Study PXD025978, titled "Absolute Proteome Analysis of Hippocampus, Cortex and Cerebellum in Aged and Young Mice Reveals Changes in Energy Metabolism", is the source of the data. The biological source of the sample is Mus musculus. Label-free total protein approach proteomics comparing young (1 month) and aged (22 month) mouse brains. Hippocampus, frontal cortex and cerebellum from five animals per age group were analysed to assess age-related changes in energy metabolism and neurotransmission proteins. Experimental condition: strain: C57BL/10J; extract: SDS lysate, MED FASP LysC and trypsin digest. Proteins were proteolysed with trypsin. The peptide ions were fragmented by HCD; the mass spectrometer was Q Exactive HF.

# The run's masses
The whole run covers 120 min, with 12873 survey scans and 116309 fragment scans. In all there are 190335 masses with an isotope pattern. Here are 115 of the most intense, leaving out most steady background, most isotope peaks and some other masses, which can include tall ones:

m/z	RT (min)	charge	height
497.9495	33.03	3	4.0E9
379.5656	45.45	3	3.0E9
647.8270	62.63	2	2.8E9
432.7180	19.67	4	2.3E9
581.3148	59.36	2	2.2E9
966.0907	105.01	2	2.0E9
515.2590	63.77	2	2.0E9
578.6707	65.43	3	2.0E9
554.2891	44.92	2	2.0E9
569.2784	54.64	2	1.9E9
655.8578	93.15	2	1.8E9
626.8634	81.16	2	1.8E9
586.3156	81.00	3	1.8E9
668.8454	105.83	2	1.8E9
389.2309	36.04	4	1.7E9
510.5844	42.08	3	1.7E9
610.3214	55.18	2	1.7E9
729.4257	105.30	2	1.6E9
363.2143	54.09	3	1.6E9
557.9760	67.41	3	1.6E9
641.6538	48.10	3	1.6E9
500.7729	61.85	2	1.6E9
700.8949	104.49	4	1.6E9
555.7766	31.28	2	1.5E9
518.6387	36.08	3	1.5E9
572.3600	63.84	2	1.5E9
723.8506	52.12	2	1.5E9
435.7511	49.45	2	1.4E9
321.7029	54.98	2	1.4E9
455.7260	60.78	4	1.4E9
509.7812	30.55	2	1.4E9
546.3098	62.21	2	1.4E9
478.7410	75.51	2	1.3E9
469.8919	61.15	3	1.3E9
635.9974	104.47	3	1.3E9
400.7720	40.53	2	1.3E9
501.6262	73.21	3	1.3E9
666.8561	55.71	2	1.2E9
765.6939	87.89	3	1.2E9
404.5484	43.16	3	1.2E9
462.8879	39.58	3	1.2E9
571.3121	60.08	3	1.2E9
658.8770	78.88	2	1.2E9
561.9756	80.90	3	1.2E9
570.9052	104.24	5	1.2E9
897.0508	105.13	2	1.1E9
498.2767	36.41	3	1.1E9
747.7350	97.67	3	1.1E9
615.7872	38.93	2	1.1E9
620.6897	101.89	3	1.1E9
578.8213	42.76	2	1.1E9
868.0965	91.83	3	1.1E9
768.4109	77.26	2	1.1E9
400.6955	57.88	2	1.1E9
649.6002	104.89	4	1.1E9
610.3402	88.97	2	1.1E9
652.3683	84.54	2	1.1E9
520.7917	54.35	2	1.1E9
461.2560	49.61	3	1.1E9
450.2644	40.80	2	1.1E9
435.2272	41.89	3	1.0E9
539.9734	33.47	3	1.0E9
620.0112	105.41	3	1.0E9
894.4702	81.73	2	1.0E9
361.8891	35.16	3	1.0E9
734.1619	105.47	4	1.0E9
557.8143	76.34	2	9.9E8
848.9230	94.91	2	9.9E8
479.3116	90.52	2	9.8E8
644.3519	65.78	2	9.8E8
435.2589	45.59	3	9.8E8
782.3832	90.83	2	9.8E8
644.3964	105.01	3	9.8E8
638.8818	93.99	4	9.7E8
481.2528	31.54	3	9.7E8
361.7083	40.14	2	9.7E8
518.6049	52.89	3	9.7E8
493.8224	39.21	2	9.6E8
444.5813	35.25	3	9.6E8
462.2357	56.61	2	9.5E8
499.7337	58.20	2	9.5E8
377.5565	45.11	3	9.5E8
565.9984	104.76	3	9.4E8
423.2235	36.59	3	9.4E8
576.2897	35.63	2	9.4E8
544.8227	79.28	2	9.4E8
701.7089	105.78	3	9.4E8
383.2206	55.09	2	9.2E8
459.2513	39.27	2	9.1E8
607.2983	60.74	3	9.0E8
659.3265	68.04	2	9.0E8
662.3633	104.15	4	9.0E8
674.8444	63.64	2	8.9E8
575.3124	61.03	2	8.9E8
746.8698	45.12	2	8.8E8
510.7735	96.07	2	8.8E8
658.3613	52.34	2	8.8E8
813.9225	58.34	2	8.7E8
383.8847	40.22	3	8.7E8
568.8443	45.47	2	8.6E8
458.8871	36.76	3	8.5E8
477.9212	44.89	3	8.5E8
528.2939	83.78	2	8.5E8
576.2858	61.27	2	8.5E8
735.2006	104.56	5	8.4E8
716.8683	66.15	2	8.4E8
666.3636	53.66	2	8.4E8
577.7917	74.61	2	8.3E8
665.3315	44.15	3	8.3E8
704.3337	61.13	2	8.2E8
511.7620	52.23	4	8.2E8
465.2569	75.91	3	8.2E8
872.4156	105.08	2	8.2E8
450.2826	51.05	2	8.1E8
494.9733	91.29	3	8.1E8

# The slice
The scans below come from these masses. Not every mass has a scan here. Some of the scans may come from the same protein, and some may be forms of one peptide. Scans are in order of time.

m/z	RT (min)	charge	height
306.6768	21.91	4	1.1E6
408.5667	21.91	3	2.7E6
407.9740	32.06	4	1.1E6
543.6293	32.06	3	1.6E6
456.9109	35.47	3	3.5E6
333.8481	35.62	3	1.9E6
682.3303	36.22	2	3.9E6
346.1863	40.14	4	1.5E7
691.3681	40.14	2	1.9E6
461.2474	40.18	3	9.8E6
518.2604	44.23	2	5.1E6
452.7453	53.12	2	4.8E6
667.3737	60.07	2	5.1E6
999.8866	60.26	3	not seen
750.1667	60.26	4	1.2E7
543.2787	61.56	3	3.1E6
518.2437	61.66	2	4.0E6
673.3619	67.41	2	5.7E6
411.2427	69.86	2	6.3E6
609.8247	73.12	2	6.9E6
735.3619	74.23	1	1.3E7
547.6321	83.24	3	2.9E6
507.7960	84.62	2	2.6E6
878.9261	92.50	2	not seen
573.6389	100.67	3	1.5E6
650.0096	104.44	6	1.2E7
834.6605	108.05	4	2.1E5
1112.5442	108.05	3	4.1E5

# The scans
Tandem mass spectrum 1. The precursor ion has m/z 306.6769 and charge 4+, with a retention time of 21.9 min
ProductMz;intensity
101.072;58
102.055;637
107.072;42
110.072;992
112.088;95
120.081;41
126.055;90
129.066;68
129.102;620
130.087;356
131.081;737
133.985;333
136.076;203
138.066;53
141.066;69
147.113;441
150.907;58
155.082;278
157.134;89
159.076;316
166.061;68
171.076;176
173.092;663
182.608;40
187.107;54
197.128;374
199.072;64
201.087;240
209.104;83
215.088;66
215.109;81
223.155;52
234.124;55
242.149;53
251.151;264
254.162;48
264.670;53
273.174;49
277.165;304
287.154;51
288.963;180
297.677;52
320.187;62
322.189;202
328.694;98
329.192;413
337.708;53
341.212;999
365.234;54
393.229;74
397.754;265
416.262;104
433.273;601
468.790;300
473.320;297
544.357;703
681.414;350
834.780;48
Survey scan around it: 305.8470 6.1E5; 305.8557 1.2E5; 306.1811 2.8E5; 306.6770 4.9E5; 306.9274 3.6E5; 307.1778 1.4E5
Proposed sequence: AESAALHAGLRK (99%)
From: Transforming acidic coiled-coil-containing protein 1 (Tacc1, Q6Y685)
Peak assignments:
101.072,internal AG-CO
102.055,imm. E
110.072,imm. H
112.088,imm. R-NH3
129.066,internal AG
129.102,y1-H2O
130.087,y1-NH3
131.081,internal SA-CO
141.066,internal SA-H2O
147.113,y1
159.076,internal SA
173.092,a2
201.087,b2
209.104,internal HA
223.155,internal LH-CO
242.149,internal AGL
251.151,internal LH
322.189,internal ALH
341.212,y6(2+)
397.754,y7(2+)
433.273,y8(2+)
468.790,y9(2+)
473.320,y4
544.357,y5
681.414,y6

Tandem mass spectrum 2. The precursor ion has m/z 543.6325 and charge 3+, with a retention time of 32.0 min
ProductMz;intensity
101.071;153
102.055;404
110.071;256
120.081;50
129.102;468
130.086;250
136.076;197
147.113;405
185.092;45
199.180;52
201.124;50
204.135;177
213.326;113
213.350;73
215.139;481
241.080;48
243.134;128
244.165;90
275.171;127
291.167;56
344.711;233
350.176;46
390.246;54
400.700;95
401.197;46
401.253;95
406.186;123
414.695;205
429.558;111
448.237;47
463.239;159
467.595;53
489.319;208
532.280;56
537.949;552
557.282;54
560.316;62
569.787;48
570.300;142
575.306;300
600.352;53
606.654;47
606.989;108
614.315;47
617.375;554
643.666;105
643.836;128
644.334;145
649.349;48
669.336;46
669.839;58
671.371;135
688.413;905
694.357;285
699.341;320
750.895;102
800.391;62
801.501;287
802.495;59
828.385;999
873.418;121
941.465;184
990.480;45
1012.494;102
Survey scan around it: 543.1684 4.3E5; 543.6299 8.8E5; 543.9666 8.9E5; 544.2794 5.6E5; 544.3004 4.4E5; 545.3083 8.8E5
Proposed sequence: LDRANEEIAQVRSK (99%)
From: Transforming acidic coiled-coil-containing protein 1 (Tacc1, Q6Y685)
Peak assignments:
101.071,imm. Q
102.055,imm. E
129.102,y1-H2O
130.086,y1-NH3
147.113,y1
201.124,a2
215.139,internal EI-CO
243.134,internal EI
344.711,y6(2+)
350.176,b6(2+)
390.246,y3
401.253,y7(2+)
406.186,b7-NH3(2+)
414.695,b7(2+)
467.595,y12(3+)
489.319,y4
537.949,prec-NH3(3+)
570.300,b5
600.352,y5-NH3
614.315,y11-NH3(2+)
617.375,y5
671.371,y6-NH3
688.413,y6
699.341,b6
800.391,a7
801.501,y7
828.385,b7
941.465,b8
1012.494,b9

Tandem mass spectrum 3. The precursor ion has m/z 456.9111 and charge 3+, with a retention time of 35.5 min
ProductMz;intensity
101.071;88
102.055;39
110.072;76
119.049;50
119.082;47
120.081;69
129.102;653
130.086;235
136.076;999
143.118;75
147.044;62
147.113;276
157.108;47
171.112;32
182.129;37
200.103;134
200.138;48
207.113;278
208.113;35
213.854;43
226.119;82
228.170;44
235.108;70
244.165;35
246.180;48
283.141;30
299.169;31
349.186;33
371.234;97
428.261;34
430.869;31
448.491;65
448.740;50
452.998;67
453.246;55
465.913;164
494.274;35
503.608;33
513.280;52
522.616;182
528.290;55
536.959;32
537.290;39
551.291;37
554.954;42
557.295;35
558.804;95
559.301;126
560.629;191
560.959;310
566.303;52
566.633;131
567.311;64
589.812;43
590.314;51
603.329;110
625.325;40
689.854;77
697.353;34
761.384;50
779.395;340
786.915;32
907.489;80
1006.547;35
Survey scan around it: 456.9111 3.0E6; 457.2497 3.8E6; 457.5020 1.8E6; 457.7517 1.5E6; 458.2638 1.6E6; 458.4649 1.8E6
Proposed sequence: YAQVKPDGTYVK (99%)
From: Peroxisomal acyl-coenzyme A oxidase 1 (Acox1, Q9R0H0)
Peak assignments:
101.071,imm. Q
129.102,y1-H2O
130.086,y1-NH3
136.076,imm. Y
147.113,y1
200.103,internal AQ
207.113,a2
228.170,y2-H2O
235.108,b2
246.180,y2
299.169,internal AQV
558.804,y10-H2O(2+)
559.301,y10-NH3(2+)
567.311,y5
603.329,y11(2+)
761.384,y7-H2O
779.395,y7
907.489,y8
1006.547,y9

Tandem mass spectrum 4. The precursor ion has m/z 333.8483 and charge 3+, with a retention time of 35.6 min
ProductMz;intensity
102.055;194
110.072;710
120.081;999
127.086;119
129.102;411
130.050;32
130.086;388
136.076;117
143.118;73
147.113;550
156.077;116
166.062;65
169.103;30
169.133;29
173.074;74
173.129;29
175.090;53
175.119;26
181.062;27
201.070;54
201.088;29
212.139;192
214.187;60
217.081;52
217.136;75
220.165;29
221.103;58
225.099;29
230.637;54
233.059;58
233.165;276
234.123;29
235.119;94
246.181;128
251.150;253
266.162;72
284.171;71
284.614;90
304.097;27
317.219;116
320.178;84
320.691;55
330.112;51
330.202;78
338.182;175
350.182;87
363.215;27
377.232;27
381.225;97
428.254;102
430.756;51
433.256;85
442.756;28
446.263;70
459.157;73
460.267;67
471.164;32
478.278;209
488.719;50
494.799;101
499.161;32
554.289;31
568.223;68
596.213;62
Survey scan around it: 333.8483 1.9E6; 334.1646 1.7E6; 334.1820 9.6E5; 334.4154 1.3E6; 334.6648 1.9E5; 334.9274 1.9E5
Proposed sequence: LHSLCEAVK (99%)
From: Arf-GAP with SH3 domain, ANK repeat and PH domain-containing protein 2 (Asap2, Q7SIG6)
Peak assignments:
102.055,imm. E
110.072,imm. H
129.102,y1-H2O
130.086,y1-NH3
147.113,y1
246.181,y2
251.150,b2
304.097,internal CEA
317.219,y3
338.182,b3
428.254,y4-H2O
433.256,b4-H2O
446.263,y4

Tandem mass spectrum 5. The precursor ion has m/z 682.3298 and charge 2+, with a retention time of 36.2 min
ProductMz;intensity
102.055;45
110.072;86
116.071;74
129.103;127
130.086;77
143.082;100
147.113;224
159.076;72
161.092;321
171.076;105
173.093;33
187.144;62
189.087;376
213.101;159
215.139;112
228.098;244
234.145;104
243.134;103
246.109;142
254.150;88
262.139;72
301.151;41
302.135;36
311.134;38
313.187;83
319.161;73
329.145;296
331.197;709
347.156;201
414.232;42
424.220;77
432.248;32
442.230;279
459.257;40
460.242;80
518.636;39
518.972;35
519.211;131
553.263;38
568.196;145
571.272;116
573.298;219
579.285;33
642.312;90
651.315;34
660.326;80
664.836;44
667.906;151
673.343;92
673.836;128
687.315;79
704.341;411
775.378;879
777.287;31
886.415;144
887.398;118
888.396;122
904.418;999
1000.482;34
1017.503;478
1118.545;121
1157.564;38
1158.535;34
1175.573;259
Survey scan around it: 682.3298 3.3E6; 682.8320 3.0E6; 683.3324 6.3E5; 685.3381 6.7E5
Proposed sequence: TSGTLEAMNQPSK (99%)
From: Arf-GAP with SH3 domain, ANK repeat and PH domain-containing protein 2 (Asap2, Q7SIG6)
Peak assignments:
102.055,imm. E
129.103,y1-H2O
130.086,y1-NH3
147.113,y1
159.076,internal GT
161.092,a2
171.076,b2-H2O
187.144,internal TL-CO
189.087,b2
215.139,internal TL
228.098,b3-H2O
234.145,y2
243.134,internal LE
246.109,b3
313.187,y3-H2O
319.161,a4
329.145,b4-H2O
331.197,y3
347.156,b4
432.248,a5
442.230,b5-H2O
459.257,y4
460.242,b5
571.272,b6-H2O
573.298,y5
579.285,y11-H2O(2+)
642.312,b7-H2O
660.326,b7
687.315,y6-NH3
704.341,y6
775.378,y7
886.415,y8-H2O
887.398,b9-H2O
888.396,b9-H2O M+1
904.418,y8
1000.482,y9-NH3
1017.503,y9
1118.545,y10
1157.564,y11-H2O
1175.573,y11

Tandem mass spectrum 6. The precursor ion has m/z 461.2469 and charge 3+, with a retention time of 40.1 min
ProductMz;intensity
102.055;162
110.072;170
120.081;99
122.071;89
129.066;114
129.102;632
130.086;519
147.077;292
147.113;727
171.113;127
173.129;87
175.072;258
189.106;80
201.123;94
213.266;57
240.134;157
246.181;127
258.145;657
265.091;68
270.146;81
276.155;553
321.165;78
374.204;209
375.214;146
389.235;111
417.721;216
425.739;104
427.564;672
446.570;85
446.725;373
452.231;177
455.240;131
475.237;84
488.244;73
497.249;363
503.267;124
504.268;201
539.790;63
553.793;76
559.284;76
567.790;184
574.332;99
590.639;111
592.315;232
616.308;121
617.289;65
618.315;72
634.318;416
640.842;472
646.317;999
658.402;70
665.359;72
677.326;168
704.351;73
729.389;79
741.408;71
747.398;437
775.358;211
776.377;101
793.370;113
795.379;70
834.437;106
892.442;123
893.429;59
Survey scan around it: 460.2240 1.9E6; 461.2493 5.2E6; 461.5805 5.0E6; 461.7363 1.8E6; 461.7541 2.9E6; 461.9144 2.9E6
Proposed sequence: TPIRSWHDIEK (99%)
From: Protein transport protein Sec23A (Sec23a, Q01405) (or a close relative)
Peak assignments:
102.055,imm. E
110.072,imm. H
129.102,y1-H2O
130.086,y1-NH3
147.113,y1
171.113,a2
258.145,y2-H2O
276.155,y2
321.165,y5(2+)
389.235,y3
427.564,y10(3+)
455.240,prec-H2O(3+)
488.244,b8-H2O(2+)
497.249,b8(2+)
504.268,y4
553.793,b9(2+)
592.315,y9(2+)
618.315,b10(2+)
640.842,y10(2+)
741.408,b6

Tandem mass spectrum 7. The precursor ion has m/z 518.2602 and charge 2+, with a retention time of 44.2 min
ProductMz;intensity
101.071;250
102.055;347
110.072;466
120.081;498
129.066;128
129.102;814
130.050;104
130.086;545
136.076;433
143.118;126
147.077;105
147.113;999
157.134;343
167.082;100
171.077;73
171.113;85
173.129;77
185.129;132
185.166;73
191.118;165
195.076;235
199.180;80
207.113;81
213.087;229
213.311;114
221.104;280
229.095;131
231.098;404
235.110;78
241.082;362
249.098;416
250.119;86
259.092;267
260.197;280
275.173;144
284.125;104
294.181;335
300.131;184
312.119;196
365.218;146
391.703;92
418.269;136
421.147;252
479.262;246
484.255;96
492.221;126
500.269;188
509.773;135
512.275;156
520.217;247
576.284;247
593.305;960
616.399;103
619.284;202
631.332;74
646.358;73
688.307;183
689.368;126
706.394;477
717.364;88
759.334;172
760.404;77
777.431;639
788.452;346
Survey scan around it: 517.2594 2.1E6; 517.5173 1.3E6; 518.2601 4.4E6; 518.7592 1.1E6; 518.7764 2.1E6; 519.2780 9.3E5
Proposed sequence: EEALNNAFK (99%)
From: Arf-GAP with SH3 domain, ANK repeat and PH domain-containing protein 2 (Asap2, Q7SIG6)
Peak assignments:
102.055,a1
120.081,imm. F
129.102,y1-H2O
130.086,y1-NH3
147.113,y1
157.134,internal AL-CO
185.129,internal AL
229.095,internal NN
231.098,a2
241.082,b2-H2O
259.092,b2
294.181,y2
300.131,internal NNA
312.119,b3-H2O
365.218,y3
479.262,y4
576.284,y5-NH3
593.305,y5
689.368,y6-NH3
706.394,y6
760.404,y7-NH3
777.431,y7

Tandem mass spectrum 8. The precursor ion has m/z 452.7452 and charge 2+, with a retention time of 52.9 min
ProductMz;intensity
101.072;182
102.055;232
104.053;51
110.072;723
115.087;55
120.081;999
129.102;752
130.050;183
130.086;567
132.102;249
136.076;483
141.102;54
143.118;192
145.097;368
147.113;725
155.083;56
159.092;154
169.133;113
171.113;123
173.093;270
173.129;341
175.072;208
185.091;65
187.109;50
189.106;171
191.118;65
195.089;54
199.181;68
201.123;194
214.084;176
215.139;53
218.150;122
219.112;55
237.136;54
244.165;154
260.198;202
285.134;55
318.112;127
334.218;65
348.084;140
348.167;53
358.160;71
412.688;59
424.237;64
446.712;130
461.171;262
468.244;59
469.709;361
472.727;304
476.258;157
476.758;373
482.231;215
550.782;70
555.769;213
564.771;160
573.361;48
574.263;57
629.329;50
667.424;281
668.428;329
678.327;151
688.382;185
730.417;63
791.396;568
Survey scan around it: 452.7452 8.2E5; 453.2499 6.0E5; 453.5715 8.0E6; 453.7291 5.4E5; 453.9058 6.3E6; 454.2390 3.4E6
Proposed sequence: ICDELIAK (99%)
From: Transforming acidic coiled-coil-containing protein 1 (Tacc1, Q6Y685) (or a close relative)
Peak assignments:
102.055,imm. E
129.102,y1-H2O
130.086,y1-NH3
147.113,y1
189.106,a2
201.123,y2-NH3
218.150,y2
348.084,internal CDE
358.160,internal DEL
461.171,b4
573.361,y5
688.382,y6
791.396,y7

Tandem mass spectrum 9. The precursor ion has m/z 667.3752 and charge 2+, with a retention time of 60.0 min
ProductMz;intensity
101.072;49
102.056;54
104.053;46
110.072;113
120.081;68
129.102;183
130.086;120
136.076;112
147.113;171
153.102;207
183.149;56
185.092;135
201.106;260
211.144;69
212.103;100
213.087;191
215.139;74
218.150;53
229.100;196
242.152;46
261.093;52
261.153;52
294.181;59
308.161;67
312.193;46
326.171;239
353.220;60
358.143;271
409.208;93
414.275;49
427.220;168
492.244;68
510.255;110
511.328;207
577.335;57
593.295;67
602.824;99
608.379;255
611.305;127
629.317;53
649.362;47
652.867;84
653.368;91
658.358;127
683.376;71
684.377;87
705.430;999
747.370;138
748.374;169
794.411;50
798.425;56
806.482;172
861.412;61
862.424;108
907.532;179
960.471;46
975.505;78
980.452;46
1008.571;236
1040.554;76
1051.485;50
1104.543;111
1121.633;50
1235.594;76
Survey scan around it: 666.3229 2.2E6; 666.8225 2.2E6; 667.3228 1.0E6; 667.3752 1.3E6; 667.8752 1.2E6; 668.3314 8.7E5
Proposed sequence: DPLTTTPPPPVAK (99%)
From: Arf-GAP with SH3 domain, ANK repeat and PH domain-containing protein 2 (Asap2, Q7SIG6)
Peak assignments:
129.102,y1-H2O
130.086,y1-NH3
147.113,y1
183.149,internal PL-CO
185.092,a2
211.144,internal PL
213.087,b2
215.139,internal LT
218.150,y2
294.181,internal PPV
308.161,b3-H2O
312.193,internal PLT
326.171,b3
353.220,y7(2+)
409.208,b4-H2O
414.275,y4
427.220,b4
510.255,b5-H2O
511.328,y5
608.379,y6
611.305,b6-H2O
629.317,b6
658.358,prec-H2O(2+)
705.430,y7
806.482,y8
907.532,y9
1008.571,y10

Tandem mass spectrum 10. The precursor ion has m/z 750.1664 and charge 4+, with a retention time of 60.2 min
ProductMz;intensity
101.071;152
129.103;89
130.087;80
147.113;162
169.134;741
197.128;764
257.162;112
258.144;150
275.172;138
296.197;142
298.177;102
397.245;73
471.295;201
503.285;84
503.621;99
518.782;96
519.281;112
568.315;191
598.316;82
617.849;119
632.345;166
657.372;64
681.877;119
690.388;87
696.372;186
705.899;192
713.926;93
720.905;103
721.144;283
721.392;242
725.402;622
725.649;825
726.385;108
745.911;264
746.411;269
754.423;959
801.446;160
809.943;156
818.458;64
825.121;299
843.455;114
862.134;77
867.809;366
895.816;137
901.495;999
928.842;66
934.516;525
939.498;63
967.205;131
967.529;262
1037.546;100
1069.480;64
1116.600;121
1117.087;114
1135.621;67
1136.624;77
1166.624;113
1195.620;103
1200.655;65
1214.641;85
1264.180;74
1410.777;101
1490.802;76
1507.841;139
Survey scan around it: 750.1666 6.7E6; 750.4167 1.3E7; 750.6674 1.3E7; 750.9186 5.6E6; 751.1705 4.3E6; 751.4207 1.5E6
Proposed sequence: VPVTQATRGPQVQQPPPSNRFLQPVQK (99%)
From: Protein transport protein Sec23A (Sec23a, Q01405)
Peak assignments:
101.071,imm. Q
129.103,y1-H2O
130.087,y1-NH3
147.113,y1
169.134,a2
197.128,b2
257.162,y2-H2O
258.144,y2-NH3
275.172,y2
296.197,b3
298.177,internal PVT
397.245,b4
471.295,y4
503.285,y13(3+)
503.621,y13(3+) M+1
568.315,b11(2+)
598.316,internal PVTQAT
617.849,b12(2+)
657.372,y11(2+)
681.877,b13(2+)
705.899,y12(2+)
725.402,y26(4+)
725.649,y26(4+) M+1
745.911,b14(2+)
746.411,b14(2+) M+1
754.423,y13(2+)
801.446,y21(3+)
809.943,y14-NH3(2+)
818.458,y14(2+)
825.121,y22(3+)
867.809,y23(3+)
901.495,y24(3+)
934.516,y25(3+)
1135.621,b11
1136.624,b11 M+1
1264.180,b23(2+)
1410.777,y12
1490.802,b14
1507.841,y13

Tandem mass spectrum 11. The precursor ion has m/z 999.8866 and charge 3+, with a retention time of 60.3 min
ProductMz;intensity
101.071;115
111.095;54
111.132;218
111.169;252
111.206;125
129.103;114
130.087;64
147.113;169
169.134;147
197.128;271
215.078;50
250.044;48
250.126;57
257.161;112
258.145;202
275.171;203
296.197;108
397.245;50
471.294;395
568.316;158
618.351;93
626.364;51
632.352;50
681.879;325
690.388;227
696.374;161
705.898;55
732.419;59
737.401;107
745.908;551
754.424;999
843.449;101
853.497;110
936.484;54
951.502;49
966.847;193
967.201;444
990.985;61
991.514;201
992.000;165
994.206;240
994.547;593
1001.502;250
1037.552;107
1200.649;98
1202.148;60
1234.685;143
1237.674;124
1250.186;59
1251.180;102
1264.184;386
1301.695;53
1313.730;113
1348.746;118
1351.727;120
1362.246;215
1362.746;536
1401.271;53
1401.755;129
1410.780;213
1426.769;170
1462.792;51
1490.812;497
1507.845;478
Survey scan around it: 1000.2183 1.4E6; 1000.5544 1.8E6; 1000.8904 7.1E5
The same neutral mass as scan 10, in a different charge state and at about the same time. Shared peaks include that scan's b23(2+), y1, y2, y4, y12, y12(2+), y13 and y13(2+).
Proposed sequence: VPVTQATRGPQVQQPPPSNRFLQPVQK (99%)
From: Protein transport protein Sec23A (Sec23a, Q01405)
Peak assignments:
101.071,imm. Q
129.103,y1-H2O
130.087,y1-NH3
147.113,y1
169.134,a2
197.128,b2
257.161,y2-H2O
258.145,y2-NH3
275.171,y2
296.197,b3
397.245,b4
471.294,y4
568.316,b11(2+)
681.879,b13(2+)
705.898,y12(2+)
737.401,b14-NH3(2+)
745.908,b14(2+)
754.424,y13(2+)
853.497,b8
994.206,prec-NH3(3+)
994.547,prec-NH3(3+) M+1
1234.685,b12
1264.184,b23(2+)
1313.730,y11
1351.727,y24(2+)
1362.246,b25(2+)
1362.746,b13
1401.271,y25(2+)
1410.780,y12
1490.812,b14
1507.845,y13

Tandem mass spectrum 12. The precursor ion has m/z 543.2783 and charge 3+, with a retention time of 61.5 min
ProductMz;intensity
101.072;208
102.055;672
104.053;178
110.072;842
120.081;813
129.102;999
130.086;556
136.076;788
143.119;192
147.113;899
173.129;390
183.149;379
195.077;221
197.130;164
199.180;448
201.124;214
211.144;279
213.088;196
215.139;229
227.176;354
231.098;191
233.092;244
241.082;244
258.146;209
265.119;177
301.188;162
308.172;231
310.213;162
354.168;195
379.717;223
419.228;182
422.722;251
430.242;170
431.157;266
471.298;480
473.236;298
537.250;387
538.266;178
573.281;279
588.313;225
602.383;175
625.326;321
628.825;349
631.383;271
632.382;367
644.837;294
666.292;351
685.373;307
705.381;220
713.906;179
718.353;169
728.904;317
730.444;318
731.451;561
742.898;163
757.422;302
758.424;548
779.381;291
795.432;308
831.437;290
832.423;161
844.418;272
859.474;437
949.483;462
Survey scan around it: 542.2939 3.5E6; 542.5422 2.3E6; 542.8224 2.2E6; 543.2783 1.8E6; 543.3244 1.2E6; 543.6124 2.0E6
Proposed sequence: EELAVHGLLESSSEK (99%)
From: Transforming acidic coiled-coil-containing protein 1 (Tacc1, Q6Y685)
Peak assignments:
102.055,a1
110.072,imm. H
129.102,y1-H2O
130.086,y1-NH3
147.113,y1
231.098,a2
241.082,b2-H2O
258.146,y2-H2O
308.172,internal AVH
354.168,b3-H2O
537.250,y5
628.825,y12(2+)
666.292,y6
685.373,y13(2+)
718.353,b7-H2O
779.381,y7
831.437,b8-H2O
949.483,y9

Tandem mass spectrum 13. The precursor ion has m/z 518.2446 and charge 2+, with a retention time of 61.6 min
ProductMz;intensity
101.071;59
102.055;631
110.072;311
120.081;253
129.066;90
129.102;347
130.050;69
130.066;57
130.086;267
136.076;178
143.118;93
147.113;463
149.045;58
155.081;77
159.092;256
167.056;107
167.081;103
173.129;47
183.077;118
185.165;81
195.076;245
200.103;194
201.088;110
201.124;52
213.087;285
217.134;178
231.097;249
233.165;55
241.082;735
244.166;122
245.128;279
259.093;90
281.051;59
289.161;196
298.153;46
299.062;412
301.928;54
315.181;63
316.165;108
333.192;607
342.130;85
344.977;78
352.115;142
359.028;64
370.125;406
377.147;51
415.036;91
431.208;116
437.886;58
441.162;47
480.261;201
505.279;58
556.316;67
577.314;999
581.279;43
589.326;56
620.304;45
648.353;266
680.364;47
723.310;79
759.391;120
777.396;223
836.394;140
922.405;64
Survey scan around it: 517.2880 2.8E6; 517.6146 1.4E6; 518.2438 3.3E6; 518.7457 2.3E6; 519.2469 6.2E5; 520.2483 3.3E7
Proposed sequence: EEEAPFWK (99%)
From: Uncharacterized protein C1orf198 homolog (Q8C3W1)
Peak assignments:
102.055,a1
120.081,imm. F
129.102,y1-H2O
130.086,y1-NH3
147.113,y1
159.092,imm. W
183.077,internal EA-H2O
201.088,internal EA
217.134,internal PF-CO
231.097,a2
241.082,b2-H2O
245.128,internal PF
259.093,b2
289.161,y4(2+)
315.181,y2-H2O
316.165,y2-NH3
333.192,y2
370.125,b3-H2O
431.208,internal PFW
441.162,b4-H2O
480.261,y3
577.314,y4
648.353,y5
759.391,y6-H2O
777.396,y6

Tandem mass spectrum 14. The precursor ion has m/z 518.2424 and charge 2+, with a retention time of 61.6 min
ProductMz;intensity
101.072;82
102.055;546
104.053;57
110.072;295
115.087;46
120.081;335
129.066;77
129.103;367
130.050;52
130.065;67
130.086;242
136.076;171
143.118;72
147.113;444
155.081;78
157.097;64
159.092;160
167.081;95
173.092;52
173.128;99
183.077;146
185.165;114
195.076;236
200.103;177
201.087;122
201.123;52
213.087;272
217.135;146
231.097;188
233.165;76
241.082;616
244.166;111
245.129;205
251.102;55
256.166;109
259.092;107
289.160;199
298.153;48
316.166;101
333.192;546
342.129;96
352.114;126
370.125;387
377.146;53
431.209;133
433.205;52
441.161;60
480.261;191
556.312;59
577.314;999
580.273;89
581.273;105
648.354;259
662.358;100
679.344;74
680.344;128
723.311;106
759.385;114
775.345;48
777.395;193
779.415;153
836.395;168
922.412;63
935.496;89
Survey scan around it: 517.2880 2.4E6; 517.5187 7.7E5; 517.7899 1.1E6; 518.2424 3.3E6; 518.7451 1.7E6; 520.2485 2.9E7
The same precursor as scan 13 and at about the same time. Recurring here: scan 13's b2, y1, y2, y3, y4, y4(2+), y5 and y6.
Proposed sequence: EEEAPFWK (99%)
From: Uncharacterized protein C1orf198 homolog (Q8C3W1)
Peak assignments:
102.055,a1
120.081,imm. F
129.103,y1-H2O
130.086,y1-NH3
147.113,y1
159.092,imm. W
173.092,internal EA-CO
183.077,internal EA-H2O
201.087,internal EA
217.135,internal PF-CO
231.097,a2
241.082,b2-H2O
245.129,internal PF
259.092,b2
289.160,y4(2+)
316.166,y2-NH3
333.192,y2
370.125,b3-H2O
431.209,internal PFW
441.161,b4-H2O
480.261,y3
577.314,y4
648.354,y5
759.385,y6-H2O
777.395,y6

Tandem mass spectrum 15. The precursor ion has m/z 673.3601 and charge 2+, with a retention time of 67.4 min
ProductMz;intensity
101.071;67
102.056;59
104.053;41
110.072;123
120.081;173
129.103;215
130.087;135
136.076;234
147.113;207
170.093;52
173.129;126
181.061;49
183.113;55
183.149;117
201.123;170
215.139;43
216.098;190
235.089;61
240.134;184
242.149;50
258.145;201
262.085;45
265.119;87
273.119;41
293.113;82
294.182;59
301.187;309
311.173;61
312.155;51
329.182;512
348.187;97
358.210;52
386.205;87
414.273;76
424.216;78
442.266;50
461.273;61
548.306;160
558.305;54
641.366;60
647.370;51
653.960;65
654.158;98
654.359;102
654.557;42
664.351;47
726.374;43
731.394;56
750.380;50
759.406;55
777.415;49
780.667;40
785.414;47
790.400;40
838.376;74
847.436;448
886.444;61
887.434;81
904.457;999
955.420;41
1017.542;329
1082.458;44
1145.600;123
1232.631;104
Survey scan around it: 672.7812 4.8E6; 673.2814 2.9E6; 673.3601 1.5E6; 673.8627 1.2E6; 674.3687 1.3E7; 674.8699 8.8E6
Proposed sequence: ISGAIGPCVSLNSK (99%)
From: Protein transport protein Sec23A (Sec23a, Q01405)
Peak assignments:
129.103,y1-H2O
130.087,y1-NH3
147.113,y1
173.129,a2
183.113,b2-H2O
201.123,b2
216.098,internal SGA
240.134,b3-H2O
242.149,internal GAI
258.145,b3
301.187,a4
311.173,b4-H2O
329.182,b4
348.187,y3
414.273,a5
442.266,b5
461.273,y4
548.306,y5
647.370,y6
664.351,prec-H2O(2+)
750.380,y7
847.436,y8
886.444,y9-H2O
887.434,y9-NH3
904.457,y9
1017.542,y10
1145.600,y12
1232.631,y13

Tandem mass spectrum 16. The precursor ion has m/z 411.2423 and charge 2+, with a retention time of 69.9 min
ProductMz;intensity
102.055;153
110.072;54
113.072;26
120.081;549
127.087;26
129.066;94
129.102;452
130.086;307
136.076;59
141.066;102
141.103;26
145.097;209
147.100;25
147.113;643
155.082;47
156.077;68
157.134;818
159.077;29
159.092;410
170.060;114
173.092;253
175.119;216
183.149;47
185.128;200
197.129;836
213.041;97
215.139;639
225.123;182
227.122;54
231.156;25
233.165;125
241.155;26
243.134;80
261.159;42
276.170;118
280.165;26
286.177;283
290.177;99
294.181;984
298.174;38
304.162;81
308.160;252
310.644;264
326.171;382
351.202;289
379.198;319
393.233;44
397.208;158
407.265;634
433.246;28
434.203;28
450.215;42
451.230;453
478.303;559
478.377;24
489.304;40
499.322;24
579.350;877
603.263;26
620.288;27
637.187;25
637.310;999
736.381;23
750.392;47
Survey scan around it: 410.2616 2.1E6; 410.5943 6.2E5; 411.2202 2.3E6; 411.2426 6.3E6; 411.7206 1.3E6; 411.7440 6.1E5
Proposed sequence: ELTALFK (90%)
From: Arf-GAP with SH3 domain, ANK repeat and PH domain-containing protein 2 (Asap2, Q7SIG6)
Peak assignments:
102.055,a1
120.081,imm. F
129.102,y1-H2O
130.086,y1-NH3
145.097,internal TA-CO
147.113,y1
155.082,internal TA-H2O
157.134,internal AL-CO
173.092,internal TA
185.128,internal AL
215.139,a2
225.123,b2-H2O
233.165,internal LF-CO
243.134,b2
261.159,internal LF
276.170,y2-H2O
286.177,internal LTA
290.177,y5(2+)
294.181,y2
326.171,b3-H2O
397.208,b4-H2O
407.265,y3
433.246,internal TALF
478.303,y4
579.350,y5

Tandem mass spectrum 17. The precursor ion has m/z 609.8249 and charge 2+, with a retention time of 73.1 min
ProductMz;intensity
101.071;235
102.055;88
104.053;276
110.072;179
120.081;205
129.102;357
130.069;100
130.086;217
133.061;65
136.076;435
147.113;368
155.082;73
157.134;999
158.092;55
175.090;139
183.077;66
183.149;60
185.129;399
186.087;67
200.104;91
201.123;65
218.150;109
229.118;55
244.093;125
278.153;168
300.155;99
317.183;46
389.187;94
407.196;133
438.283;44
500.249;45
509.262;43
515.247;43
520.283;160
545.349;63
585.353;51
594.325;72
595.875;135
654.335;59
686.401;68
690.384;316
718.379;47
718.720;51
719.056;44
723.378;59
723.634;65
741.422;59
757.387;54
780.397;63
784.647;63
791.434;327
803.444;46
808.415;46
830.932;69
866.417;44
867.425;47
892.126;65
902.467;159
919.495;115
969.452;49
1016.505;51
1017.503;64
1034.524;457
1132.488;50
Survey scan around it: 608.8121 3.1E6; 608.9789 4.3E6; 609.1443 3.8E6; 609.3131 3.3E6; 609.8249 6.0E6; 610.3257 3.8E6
Proposed sequence: ALDQTGLLEMK (99%)
From: Protein transport protein Sec23A (Sec23a, Q01405) (or a close relative)
Peak assignments:
101.071,imm. Q
102.055,imm. E
104.053,imm. M
129.102,y1-H2O
130.086,y1-NH3
147.113,y1
157.134,a2
185.129,b2
201.123,internal LD-CO
229.118,internal LD
244.093,internal DQ
278.153,y2
300.155,b3
317.183,y5(2+)
389.187,y3-H2O
407.196,y3
520.283,y4
690.384,y6
791.434,y7
902.467,y8-NH3
919.495,y8
1016.505,y9-H2O
1017.503,y9-NH3
1034.524,y9

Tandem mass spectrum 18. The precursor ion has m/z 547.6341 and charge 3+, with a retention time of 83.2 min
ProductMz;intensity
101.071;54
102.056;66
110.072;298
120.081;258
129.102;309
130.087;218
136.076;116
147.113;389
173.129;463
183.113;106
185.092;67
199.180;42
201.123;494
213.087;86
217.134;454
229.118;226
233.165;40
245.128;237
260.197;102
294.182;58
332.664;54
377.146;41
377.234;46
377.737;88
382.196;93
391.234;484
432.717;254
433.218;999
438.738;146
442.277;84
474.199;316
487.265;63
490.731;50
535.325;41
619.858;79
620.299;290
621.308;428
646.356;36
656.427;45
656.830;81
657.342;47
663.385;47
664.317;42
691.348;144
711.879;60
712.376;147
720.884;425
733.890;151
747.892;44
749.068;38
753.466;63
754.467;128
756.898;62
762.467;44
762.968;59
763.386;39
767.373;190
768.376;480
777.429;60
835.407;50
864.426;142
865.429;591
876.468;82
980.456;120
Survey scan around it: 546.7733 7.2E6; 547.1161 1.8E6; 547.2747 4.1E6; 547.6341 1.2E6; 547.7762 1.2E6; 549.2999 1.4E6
Proposed sequence: SLSDLFRRYENLK (65%)
From: Transforming acidic coiled-coil-containing protein 1 (Tacc1, Q6Y685), if the peptide is right
Peak assignments:
102.056,imm. E
120.081,imm. F
129.102,y1-H2O
130.087,y1-NH3
136.076,imm. Y
147.113,y1
173.129,a2
183.113,b2-H2O
201.123,b2
260.197,y2
619.858,y9(2+)
691.348,b11(2+)
711.879,y11-H2O(2+)
712.376,y11-NH3(2+)
720.884,y11(2+)
747.892,b12(2+)
777.429,y12(2+)

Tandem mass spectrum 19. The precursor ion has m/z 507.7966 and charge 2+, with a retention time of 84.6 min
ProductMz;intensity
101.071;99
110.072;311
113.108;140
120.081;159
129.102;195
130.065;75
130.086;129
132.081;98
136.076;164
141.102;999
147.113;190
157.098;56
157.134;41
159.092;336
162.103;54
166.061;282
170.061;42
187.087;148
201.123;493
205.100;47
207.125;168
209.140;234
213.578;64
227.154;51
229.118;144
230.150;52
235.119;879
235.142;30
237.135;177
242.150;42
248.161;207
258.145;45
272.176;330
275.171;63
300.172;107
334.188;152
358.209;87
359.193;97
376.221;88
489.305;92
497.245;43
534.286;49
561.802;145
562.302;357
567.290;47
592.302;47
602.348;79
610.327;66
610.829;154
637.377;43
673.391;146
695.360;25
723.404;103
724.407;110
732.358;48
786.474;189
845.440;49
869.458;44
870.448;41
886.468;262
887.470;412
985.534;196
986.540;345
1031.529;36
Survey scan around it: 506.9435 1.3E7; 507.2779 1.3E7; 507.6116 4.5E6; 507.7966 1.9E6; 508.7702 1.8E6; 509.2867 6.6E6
Proposed sequence: DILADIVQK (90%)
From: Aldehyde oxidase 1 (Aox1, O54754)
Peak assignments:
101.071,imm. Q
129.102,y1-H2O
130.086,y1-NH3
147.113,y1
201.123,a2
229.118,b2
258.145,y2-NH3
275.171,y2
602.348,y5
673.391,y6
786.474,y7
Probably co-isolated: IWPHVYSFLQTK, charge 3, m/z 506.94; its peaks: y2 248.161, b2 300.172, y3 376.221, y4 489.305, b4 534.286, y6 723.404, y7 886.468, y8 985.534

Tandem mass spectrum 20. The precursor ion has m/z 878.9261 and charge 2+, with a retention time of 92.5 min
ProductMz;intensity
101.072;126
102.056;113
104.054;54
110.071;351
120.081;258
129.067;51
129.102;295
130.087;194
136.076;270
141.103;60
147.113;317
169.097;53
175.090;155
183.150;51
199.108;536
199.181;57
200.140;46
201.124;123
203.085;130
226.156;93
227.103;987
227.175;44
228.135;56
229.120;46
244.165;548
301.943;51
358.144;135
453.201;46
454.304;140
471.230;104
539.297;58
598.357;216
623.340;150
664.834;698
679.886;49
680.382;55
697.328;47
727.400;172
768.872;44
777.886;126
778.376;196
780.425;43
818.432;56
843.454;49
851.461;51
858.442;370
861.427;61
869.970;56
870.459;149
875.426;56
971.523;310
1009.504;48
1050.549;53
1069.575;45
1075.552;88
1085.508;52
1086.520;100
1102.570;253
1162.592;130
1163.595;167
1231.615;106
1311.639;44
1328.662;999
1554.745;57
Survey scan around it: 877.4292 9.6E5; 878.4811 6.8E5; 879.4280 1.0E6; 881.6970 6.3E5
Proposed sequence: MAPEPEMLMEGSPLPK (90%)
From: Transforming acidic coiled-coil-containing protein 1 (Tacc1, Q6Y685)
Peak assignments:
102.056,imm. E
104.054,imm. M
129.102,y1-H2O
130.087,y1-NH3
141.103,internal AP-CO
147.113,y1
169.097,internal AP
175.090,a2
199.108,internal PE-CO
203.085,b2
226.156,y2-H2O
227.103,internal PE
244.165,y2
358.144,internal PEM
453.201,internal PEPE
454.304,y4
471.230,internal PEML
598.357,y6
664.834,y12(2+)
697.328,internal PEPEML
727.400,y7
768.872,y14-H2O(2+)
777.886,y14(2+)
858.442,y8
971.523,y9
1102.570,y10
1231.615,y11
1311.639,y12-NH3
1328.662,y12
1554.745,y14

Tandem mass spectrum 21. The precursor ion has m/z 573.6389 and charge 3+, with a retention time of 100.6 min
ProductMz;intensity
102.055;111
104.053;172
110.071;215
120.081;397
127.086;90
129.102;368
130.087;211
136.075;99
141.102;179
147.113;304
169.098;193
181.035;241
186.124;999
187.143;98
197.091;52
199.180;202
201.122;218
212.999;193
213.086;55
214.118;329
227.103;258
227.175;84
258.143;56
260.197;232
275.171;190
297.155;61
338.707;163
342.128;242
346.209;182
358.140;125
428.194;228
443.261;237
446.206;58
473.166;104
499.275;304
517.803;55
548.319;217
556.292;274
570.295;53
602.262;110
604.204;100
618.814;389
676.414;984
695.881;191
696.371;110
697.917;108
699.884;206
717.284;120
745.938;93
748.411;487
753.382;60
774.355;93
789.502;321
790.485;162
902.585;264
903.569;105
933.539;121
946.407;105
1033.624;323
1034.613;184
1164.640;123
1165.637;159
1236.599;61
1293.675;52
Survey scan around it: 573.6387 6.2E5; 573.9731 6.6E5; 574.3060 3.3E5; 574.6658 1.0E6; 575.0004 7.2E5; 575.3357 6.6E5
Proposed sequence: NVDPEMMLLPYLRK (98%)
From: Aldehyde oxidase 1 (Aox1, O54754)
Peak assignments:
102.055,imm. E
104.053,imm. M
129.102,y1-H2O
130.087,y1-NH3
136.075,imm. Y
147.113,y1
186.124,a2
197.091,b2-NH3
214.118,b2
338.707,y5(2+)
342.128,internal DPE
358.140,internal PEM
473.166,internal DPEM
676.414,y5
695.881,y11(2+)
753.382,y12(2+)
789.502,y6
902.585,y7
1033.624,y8

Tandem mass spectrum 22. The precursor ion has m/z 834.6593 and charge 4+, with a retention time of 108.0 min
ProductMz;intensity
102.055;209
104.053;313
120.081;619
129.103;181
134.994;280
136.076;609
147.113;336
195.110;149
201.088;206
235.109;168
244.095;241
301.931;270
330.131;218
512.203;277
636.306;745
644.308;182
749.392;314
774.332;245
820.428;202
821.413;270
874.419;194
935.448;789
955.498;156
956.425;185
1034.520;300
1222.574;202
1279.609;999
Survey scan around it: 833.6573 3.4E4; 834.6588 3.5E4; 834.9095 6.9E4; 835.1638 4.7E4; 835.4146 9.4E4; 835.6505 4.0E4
Proposed sequence: EAVDDIMVTLNEAASEVGLVGGMVDAIAEAMSK (90%)
From: Talin 2 (Tln2, A0A1L1SQ51)
Peak assignments:
102.055,a1
104.053,imm. M
129.103,y1-H2O
147.113,y1
201.088,b2
244.095,internal NE
330.131,internal VDD
512.203,b5-H2O
636.306,y6
749.392,y7
774.332,b7
820.428,y8
935.448,y9
1034.520,y10
1222.574,y12
1279.609,y13

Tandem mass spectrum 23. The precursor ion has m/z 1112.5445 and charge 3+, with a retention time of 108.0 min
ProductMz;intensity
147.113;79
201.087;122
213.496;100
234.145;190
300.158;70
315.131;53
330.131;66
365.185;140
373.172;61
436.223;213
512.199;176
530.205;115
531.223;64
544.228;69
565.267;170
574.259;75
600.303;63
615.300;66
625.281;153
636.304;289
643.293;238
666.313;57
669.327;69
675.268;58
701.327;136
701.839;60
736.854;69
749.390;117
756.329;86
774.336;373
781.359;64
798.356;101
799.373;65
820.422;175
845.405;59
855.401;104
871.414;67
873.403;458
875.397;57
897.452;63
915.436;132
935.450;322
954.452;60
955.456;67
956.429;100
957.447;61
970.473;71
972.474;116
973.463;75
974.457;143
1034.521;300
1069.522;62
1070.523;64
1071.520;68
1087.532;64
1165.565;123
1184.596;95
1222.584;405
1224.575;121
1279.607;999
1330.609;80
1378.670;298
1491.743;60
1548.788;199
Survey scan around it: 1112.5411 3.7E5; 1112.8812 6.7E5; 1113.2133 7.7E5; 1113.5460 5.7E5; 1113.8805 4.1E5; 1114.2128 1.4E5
Same neutral mass as scan 22, at another charge and at about the same time. The peaks in common include that scan's y1, y6, y7, y8, y9, y10, y12 and y13.
Proposed sequence: EAVDDIMVTLNEAASEVGLVGGMVDAIAEAMSK (99%)
From: Talin 2 (Tln2, A0A1L1SQ51)
Peak assignments:
147.113,y1
201.087,b2
234.145,y2
300.158,b3
315.131,internal NEA
330.131,internal VDD
365.185,y3
373.172,internal SEVG
436.223,y4
512.199,b5-H2O
530.205,b5
565.267,y5
615.300,a6
625.281,b6-H2O
636.304,y6
643.293,b6
749.390,y7
756.329,b7-H2O
774.336,b7
820.422,y8
845.405,a8
855.401,b8-H2O
873.403,b8
935.450,y9
956.429,b9-H2O
974.457,b9
1034.521,y10
1069.522,b10-H2O
1070.523,b10-H2O M+1
1071.520,b10-H2O M+2
1087.532,b10
1165.565,y11
1222.584,y12
1279.607,y13
1330.609,b12
1378.670,y14
1491.743,y15
1548.788,y16

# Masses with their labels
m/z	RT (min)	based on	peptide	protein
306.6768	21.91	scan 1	AESAALHAGLRK	Tacc1
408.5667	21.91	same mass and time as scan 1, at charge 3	AESAALHAGLRK	Tacc1
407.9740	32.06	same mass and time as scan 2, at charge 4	LDRANEEIAQVRSK	Tacc1
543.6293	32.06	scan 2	LDRANEEIAQVRSK	Tacc1
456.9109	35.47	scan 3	YAQVKPDGTYVK	Acox1
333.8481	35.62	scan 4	LHSLCEAVK	Asap2
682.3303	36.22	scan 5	TSGTLEAMNQPSK	Asap2
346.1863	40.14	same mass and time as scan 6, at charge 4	TPIRSWHDIEK	Sec23a (or a close relative)
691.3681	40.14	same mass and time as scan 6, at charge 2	TPIRSWHDIEK	Sec23a (or a close relative)
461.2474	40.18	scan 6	TPIRSWHDIEK	Sec23a (or a close relative)
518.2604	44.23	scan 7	EEALNNAFK	Asap2
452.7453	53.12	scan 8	ICDELIAK	Tacc1 (or a close relative)
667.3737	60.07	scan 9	DPLTTTPPPPVAK	Asap2
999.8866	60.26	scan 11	VPVTQATRGPQVQQPPPSNRFLQPVQK	Sec23a
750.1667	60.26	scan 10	VPVTQATRGPQVQQPPPSNRFLQPVQK	Sec23a
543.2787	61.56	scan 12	EELAVHGLLESSSEK	Tacc1
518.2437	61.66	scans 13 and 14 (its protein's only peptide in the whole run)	EEEAPFWK	Uncharacterized protein C1orf198 homolog (Q8C3W1) (rests on one peptide)
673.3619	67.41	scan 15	ISGAIGPCVSLNSK	Sec23a
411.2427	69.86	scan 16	ELTALFK	Asap2
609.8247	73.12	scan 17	ALDQTGLLEMK	Sec23a (or a close relative)
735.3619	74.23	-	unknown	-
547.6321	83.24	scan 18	SLSDLFRRYENLK (uncertain)	Tacc1, if the peptide is right
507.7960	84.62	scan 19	DILADIVQK	Aox1
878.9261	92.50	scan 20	MAPEPEMLMEGSPLPK	Tacc1
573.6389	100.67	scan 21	NVDPEMMLLPYLRK	Aox1
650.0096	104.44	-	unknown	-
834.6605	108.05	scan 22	EAVDDIMVTLNEAASEVGLVGGMVDAIAEAMSK	Tln2
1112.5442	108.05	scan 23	EAVDDIMVTLNEAASEVGLVGGMVDAIAEAMSK	Tln2

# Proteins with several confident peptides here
- Scans 1, 2, 8, 12 and 20: 5 peptides of Transforming acidic coiled-coil-containing protein 1 (Tacc1, Q6Y685). These scans cover residues 242-257, 535-549, 710-723, 726-737 and 762-769 of its 774 residues. 1 of the peptides could also come from a close relative. Scan 18 may belong here too.
- Scans 4, 5, 7, 9 and 16: 5 peptides of Arf-GAP with SH3 domain, ANK repeat and PH domain-containing protein 2 (Asap2, Q7SIG6). These scans cover residues 107-113, 400-408, 550-558 and 798-823 of its 958 residues.
- Scans 6, 10, 11, 15 and 17: 4 peptides of Protein transport protein Sec23A (Sec23a, Q01405). These scans cover residues 209-235, 308-318, 351-361 and 416-429 of its 765 residues. 2 of the peptides could also come from a close relative.
- Scans 19 and 21: 2 peptides of Aldehyde oxidase 1 (Aox1, O54754). These scans cover residues 19-32 and 316-324 of its 1333 residues.